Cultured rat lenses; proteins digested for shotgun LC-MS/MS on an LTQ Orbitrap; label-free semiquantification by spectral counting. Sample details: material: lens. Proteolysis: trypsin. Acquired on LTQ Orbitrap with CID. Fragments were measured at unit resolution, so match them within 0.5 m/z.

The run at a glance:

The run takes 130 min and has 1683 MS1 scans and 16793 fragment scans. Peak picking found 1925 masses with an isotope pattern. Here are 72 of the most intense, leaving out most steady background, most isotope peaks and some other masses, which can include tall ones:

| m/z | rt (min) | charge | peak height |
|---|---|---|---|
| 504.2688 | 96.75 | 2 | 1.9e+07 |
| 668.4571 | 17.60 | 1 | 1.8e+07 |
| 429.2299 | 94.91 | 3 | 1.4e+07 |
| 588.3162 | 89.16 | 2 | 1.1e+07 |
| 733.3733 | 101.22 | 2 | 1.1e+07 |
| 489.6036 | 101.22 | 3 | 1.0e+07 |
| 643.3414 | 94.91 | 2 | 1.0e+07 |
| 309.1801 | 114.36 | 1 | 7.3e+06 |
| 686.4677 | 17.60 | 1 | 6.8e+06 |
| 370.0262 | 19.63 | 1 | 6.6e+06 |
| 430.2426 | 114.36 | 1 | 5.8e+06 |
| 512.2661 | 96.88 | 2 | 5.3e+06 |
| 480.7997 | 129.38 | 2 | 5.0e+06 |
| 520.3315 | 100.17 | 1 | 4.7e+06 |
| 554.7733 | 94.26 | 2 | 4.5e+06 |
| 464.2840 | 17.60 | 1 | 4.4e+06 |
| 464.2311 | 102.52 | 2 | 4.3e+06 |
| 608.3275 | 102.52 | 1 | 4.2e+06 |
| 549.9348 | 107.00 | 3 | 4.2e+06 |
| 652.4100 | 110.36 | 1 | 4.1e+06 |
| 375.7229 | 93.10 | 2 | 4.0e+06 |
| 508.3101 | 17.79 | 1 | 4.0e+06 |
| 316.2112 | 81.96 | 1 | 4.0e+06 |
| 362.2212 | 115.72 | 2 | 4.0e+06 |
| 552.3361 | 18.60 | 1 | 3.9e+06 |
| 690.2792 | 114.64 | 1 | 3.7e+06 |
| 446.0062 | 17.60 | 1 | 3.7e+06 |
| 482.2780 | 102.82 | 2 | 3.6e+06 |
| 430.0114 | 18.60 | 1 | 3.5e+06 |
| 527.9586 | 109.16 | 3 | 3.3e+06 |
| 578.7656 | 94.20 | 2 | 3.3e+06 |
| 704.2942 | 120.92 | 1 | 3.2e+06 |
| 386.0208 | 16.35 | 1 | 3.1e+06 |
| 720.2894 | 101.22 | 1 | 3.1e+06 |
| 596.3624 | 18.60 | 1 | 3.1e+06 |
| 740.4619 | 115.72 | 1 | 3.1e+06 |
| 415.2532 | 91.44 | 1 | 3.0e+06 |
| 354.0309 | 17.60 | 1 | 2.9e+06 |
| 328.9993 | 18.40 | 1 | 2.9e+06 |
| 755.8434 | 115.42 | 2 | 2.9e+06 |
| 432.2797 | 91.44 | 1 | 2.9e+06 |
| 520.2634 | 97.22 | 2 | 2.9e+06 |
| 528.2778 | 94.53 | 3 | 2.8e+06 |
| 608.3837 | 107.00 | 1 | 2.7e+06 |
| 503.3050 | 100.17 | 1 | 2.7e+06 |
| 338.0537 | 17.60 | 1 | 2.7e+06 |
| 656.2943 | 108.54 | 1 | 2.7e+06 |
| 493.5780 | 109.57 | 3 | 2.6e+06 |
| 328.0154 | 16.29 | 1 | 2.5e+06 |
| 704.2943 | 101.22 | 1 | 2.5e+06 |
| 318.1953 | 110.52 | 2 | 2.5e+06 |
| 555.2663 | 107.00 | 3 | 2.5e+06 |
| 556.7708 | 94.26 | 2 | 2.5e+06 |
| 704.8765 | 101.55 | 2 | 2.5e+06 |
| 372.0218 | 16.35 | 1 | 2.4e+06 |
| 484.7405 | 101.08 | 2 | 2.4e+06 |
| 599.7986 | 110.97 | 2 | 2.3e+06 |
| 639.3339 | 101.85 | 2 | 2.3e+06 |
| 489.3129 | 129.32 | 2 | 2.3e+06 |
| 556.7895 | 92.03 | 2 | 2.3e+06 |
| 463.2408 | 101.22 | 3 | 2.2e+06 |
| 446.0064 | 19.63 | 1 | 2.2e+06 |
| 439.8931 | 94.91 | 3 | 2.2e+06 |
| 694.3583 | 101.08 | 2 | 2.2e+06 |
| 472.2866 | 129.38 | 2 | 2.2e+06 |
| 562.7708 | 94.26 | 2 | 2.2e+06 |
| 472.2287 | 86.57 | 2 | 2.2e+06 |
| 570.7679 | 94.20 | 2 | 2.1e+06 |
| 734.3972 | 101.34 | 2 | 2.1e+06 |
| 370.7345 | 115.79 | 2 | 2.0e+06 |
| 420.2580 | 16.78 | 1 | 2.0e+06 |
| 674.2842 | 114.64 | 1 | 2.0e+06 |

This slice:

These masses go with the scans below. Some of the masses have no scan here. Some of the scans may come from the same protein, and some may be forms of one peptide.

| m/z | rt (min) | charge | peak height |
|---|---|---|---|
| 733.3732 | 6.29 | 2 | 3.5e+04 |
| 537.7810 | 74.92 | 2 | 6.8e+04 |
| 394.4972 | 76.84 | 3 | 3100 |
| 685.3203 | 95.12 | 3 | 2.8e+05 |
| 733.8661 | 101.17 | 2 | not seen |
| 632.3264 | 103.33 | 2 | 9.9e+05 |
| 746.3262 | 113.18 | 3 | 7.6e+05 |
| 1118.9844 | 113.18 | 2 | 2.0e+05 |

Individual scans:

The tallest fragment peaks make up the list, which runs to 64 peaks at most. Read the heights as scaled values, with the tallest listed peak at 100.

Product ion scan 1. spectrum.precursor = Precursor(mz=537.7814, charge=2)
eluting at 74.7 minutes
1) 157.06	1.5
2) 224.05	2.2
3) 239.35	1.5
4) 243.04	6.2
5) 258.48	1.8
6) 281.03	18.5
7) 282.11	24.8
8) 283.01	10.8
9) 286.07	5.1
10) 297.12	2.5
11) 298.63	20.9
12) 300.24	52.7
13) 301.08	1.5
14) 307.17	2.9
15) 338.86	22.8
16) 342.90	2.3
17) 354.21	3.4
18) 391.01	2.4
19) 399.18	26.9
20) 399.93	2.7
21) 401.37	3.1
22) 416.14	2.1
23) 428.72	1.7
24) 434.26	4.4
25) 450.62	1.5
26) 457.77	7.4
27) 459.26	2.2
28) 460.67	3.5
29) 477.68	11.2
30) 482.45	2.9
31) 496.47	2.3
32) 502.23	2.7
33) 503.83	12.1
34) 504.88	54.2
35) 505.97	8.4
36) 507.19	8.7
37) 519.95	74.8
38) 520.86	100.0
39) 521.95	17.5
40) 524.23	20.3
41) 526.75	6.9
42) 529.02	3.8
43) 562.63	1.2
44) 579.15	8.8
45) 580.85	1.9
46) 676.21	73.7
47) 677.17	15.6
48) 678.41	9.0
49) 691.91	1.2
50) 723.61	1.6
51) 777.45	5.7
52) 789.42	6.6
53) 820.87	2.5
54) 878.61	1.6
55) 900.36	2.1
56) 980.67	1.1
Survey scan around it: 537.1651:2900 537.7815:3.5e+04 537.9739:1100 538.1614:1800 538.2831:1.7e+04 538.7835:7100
Possible identities:
* VGELPPGSYR (98%)
Peak assignments: 281.03 y5-H2O++, 286.07 b3, 338.86 y6++, 399.18 b4, 579.15 y5, 676.21 y6, 677.17 y6 isotope, 789.42 y7

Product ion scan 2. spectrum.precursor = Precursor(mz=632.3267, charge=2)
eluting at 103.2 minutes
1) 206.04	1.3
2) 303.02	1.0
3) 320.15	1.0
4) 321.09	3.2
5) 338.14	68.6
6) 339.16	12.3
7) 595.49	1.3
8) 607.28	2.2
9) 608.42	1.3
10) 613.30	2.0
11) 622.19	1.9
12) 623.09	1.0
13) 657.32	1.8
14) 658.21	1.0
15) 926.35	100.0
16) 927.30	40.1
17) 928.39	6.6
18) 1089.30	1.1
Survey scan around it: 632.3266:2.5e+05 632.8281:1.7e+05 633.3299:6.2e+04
Possible identities:
* [-17.0265]-QYLLRPGDYR (90%)
Peak assignments: 320.15 y2-H2O, 321.09 y2-NH3, 338.14 y2, 607.28 y5, 657.32 b5, 658.21 b5 isotope, 926.35 b8, 927.30 b8 isotope

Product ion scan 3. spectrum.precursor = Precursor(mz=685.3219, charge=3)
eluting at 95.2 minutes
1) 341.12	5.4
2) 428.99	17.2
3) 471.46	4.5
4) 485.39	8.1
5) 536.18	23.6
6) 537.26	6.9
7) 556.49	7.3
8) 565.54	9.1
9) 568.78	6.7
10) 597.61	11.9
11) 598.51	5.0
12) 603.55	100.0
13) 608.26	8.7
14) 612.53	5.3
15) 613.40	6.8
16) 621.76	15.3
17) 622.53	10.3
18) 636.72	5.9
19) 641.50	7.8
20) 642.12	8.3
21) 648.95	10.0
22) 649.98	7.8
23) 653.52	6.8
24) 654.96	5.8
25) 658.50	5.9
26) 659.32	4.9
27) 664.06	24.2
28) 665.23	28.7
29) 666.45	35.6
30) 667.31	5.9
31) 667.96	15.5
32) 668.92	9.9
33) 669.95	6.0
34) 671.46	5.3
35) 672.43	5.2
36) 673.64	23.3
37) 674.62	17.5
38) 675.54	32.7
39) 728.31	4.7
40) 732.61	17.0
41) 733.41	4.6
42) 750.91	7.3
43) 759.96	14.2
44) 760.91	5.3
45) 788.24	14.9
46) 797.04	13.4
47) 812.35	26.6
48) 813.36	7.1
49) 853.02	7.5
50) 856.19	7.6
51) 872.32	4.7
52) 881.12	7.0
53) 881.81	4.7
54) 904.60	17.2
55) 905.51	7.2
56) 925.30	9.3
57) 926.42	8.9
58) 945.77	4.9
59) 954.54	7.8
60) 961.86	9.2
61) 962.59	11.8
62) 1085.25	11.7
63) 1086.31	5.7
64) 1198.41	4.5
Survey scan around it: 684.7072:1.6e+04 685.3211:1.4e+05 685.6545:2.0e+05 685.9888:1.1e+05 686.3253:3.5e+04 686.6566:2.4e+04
Possible identities:
* MDSQEHKIC[+57.0215]LFEGANFK (99%)
Peak assignments: 485.39 b8++, 536.18 y5, 537.26 y5 isotope, 565.54 b9++, 603.55 y15+++, 621.76 b10++, 664.06 y11++, 665.23 y6, 728.31 b6, 732.61 y12++, 759.96 b12++, 788.24 b13++, 797.04 y13++, 812.35 y7, 813.36 y7 isotope, 856.19 b7, 904.60 y15++, 925.30 y8, 954.54 b16++, 961.86 y16++, 1198.41 y10

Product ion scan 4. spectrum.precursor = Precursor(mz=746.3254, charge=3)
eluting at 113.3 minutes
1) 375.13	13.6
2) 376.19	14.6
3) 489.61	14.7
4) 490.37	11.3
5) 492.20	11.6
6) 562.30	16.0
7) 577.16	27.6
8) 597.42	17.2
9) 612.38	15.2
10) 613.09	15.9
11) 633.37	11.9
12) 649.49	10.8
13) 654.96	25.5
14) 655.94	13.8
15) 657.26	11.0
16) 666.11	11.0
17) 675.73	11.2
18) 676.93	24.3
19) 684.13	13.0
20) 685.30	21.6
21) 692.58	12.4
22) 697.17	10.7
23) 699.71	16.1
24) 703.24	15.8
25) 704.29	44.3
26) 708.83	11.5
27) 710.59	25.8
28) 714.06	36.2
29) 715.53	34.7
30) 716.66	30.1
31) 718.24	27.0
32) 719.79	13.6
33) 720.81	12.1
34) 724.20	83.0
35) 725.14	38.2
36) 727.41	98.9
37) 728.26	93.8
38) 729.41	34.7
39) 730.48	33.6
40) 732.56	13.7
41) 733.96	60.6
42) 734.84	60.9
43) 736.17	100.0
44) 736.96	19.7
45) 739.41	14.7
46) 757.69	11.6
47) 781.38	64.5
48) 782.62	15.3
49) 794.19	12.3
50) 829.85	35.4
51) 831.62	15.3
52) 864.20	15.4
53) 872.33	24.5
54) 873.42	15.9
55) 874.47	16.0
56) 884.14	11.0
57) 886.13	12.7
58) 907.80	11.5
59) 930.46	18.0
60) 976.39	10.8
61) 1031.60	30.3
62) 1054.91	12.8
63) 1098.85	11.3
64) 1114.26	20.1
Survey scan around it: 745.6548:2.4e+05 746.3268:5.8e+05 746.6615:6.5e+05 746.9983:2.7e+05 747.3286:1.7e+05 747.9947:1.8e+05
Possible identities:
* RGDYPDYQQWM[+15.9949]GFSDSIR (98%)
Peak assignments: 375.13 y3, 492.20 b4, 562.30 b9++, 577.16 y5, 704.29 b6, 724.20 y6, 725.14 y6 isotope, 781.38 y7, 874.47 b14++, 1114.26 y9

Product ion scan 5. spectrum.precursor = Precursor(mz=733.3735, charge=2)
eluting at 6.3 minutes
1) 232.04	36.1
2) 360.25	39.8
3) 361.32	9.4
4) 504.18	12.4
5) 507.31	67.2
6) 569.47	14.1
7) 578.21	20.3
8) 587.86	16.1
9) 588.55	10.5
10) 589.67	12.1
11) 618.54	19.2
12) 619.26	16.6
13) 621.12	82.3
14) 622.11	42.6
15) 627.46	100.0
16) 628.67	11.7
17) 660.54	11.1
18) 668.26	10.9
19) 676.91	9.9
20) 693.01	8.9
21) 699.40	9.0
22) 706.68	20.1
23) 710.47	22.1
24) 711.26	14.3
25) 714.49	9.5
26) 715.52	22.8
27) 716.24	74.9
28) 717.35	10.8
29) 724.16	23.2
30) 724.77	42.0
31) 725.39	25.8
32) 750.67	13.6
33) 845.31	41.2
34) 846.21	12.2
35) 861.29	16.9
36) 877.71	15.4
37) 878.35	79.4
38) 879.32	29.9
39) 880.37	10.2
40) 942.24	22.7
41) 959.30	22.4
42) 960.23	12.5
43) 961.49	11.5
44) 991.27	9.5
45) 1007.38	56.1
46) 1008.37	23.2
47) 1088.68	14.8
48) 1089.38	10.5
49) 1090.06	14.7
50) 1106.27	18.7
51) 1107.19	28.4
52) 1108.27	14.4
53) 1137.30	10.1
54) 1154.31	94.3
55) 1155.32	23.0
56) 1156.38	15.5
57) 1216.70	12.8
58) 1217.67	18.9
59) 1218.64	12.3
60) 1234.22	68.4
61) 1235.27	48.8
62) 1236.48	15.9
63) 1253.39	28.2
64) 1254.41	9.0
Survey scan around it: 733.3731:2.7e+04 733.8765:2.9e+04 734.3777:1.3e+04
Possible identities:
* LVVFEQENFQGR (99%)
Peak assignments: 232.04 y2, 360.25 y3, 361.32 y3 isotope, 504.18 y8++, 507.31 y4, 621.12 y5, 622.11 y5 isotope, 627.46 y10++, 676.91 y11++, 716.24 b6, 717.35 b6 isotope, 724.16 parent-H2O++, 845.31 b7, 846.21 b7 isotope, 861.29 y7-NH3, 878.35 y7, 879.32 y7 isotope, 942.24 b8-NH3, 959.30 b8, 960.23 b8 isotope, 1007.38 y8, 1008.37 y8 isotope, 1089.38 b9-NH3, 1106.27 b9, 1154.31 y9, 1155.32 y9 isotope, 1253.39 y10, 1254.41 y10 isotope

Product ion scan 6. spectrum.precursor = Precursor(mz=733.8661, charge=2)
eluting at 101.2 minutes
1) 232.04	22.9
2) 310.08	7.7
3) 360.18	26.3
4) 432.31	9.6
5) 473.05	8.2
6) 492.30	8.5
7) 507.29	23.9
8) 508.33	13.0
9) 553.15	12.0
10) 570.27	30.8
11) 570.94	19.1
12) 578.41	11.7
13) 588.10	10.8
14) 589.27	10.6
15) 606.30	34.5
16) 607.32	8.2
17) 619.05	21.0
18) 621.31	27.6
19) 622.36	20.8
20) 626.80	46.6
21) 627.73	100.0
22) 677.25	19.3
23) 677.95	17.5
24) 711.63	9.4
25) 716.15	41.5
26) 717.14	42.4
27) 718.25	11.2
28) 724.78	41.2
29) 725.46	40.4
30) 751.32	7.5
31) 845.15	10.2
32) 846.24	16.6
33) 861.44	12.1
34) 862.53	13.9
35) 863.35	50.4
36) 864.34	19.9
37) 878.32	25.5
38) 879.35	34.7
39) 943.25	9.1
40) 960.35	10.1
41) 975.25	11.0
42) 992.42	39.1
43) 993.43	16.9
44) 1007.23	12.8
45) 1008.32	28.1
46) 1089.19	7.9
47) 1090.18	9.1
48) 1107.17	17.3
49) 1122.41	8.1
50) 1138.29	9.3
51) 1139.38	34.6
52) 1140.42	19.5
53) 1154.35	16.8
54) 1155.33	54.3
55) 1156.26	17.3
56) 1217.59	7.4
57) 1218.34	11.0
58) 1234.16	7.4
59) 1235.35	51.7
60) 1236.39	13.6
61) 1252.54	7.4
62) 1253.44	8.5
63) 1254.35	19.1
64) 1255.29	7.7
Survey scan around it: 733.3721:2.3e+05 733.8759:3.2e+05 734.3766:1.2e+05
Against scan 5, the neutral mass is about 0.99 Da heavier. Shared peaks include scan 5's b6, y2, y3, y4, y10++ and y11++.
Possible identities:
* LVVFEQEN[+0.9840]FQGR (55%)
* LVVFEQ[+0.9840]ENFQGR (30%)
The doubt is over which residue is modified.
Peak assignments (first sequence): 232.04 y2, 360.18 y3, 507.29 y4, 570.27 b5-H2O, 578.41 y9++, 588.10 b5, 627.73 y10++, 677.25 y11++, 716.15 b6, 724.78 parent-H2O++, 751.32 y6, 879.35 y7, 960.35 b8, 1008.32 y8, 1089.19 b9-H2O, 1138.29 y9-NH3, 1155.33 y9, 1156.26 y9 isotope, 1217.59 b10-H2O, 1235.35 b10, 1236.39 b10 isotope, 1254.35 y10, 1255.29 y10 isotope

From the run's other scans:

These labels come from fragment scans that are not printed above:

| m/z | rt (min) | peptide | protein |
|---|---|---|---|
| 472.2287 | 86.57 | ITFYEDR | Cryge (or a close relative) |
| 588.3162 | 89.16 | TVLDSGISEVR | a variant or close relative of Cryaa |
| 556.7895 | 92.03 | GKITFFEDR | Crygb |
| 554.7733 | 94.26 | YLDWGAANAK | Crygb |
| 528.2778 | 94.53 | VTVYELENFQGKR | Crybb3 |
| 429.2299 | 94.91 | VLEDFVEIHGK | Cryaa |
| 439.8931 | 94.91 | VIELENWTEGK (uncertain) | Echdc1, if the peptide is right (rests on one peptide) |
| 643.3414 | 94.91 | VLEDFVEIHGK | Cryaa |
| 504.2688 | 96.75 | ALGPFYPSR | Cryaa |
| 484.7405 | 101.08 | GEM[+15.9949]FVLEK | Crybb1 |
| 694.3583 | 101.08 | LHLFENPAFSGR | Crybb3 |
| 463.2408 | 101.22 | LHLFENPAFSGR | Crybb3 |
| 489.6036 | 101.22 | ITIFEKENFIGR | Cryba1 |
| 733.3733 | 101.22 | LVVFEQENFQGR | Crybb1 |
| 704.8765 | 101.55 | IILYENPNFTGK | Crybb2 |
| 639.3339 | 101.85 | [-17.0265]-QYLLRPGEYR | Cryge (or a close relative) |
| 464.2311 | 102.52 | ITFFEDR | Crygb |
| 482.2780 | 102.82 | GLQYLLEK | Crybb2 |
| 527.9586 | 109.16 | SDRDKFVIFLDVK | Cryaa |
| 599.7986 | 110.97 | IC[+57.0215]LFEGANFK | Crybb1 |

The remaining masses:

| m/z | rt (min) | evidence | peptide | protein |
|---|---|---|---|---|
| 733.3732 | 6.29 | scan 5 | LVVFEQENFQGR | Crybb1 |
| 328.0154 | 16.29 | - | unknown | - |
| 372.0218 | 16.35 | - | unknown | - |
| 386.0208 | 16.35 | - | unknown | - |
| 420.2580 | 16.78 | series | probably an ethoxylated polymer, one of a series with steps of C2H4O | - |
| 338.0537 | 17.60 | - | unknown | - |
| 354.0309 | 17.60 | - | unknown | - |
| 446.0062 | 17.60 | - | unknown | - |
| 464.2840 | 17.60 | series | probably an ethoxylated polymer, one of a series with steps of C2H4O | - |
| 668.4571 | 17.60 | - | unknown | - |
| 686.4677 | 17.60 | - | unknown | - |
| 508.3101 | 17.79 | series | probably an ethoxylated polymer, one of a series with steps of C2H4O | - |
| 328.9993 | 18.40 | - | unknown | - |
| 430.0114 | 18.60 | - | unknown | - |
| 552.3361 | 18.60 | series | probably an ethoxylated polymer, one of a series with steps of C2H4O | - |
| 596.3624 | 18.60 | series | probably an ethoxylated polymer, one of a series with steps of C2H4O | - |
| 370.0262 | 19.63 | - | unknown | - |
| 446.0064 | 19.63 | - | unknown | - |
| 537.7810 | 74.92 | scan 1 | VGELPPGSYR | Crybb1 |
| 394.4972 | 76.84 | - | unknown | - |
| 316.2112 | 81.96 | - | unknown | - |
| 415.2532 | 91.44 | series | probably an ethoxylated polymer, one of a series with steps of C2H4O | - |
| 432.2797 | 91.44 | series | probably an ethoxylated polymer, one of a series with steps of C2H4O | - |
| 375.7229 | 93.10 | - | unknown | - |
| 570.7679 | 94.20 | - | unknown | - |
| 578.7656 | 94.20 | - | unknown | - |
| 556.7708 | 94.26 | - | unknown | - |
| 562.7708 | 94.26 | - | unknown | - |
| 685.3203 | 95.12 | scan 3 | MDSQEHKIC[+57.0215]LFEGANFK | Crybb1 |
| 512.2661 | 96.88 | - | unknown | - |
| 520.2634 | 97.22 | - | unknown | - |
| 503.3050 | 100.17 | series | probably an ethoxylated polymer, one of a series with steps of C2H4O | - |
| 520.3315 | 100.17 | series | probably an ethoxylated polymer, one of a series with steps of C2H4O | - |
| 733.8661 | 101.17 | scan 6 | LVVFEQEN[+0.9840]FQGR (site uncertain) | Crybb1 |
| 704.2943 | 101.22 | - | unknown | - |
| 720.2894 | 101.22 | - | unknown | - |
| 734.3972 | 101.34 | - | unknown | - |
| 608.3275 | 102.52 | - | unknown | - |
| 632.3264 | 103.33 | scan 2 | [-17.0265]-QYLLRPGDYR | Cryga |
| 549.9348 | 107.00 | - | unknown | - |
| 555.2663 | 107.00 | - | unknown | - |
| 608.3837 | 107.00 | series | probably an ethoxylated polymer, one of a series with steps of C2H4O | - |
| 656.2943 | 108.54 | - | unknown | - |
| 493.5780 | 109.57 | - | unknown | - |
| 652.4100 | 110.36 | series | probably an ethoxylated polymer, one of a series with steps of C2H4O | - |
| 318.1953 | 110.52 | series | probably an ethoxylated polymer, one of a series with steps of C2H4O | - |
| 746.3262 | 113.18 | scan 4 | RGDYPDYQQWM[+15.9949]GFSDSIR | Cryga (or a close relative) |
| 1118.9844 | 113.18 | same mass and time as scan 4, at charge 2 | RGDYPDYQQWM[+15.9949]GFSDSIR | Cryga (or a close relative) |
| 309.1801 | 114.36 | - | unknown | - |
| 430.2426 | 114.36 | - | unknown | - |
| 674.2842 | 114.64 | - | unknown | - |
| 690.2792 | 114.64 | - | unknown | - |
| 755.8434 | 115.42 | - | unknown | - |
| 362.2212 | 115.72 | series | probably an ethoxylated polymer, one of a series with steps of C2H4O | - |
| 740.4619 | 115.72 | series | probably an ethoxylated polymer, one of a series with steps of C2H4O | - |
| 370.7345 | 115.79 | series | probably an ethoxylated polymer, one of a series with steps of C2H4O | - |
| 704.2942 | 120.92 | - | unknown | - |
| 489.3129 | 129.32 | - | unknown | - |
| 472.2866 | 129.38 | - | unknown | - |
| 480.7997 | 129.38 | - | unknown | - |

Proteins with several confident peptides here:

- Scans 1, 3, 5 and 6: 3 peptides of Beta-crystallin B1 (Crybb1, P02523). These scans cover residues 49-70 and 142-158 of its 250 residues.
- Scans 2 and 4: 2 peptides of Gamma-crystallin A (Cryga, P10065). These scans cover residues 60-77 and 143-152 of its 174 residues. 1 of the peptides could also come from a close relative.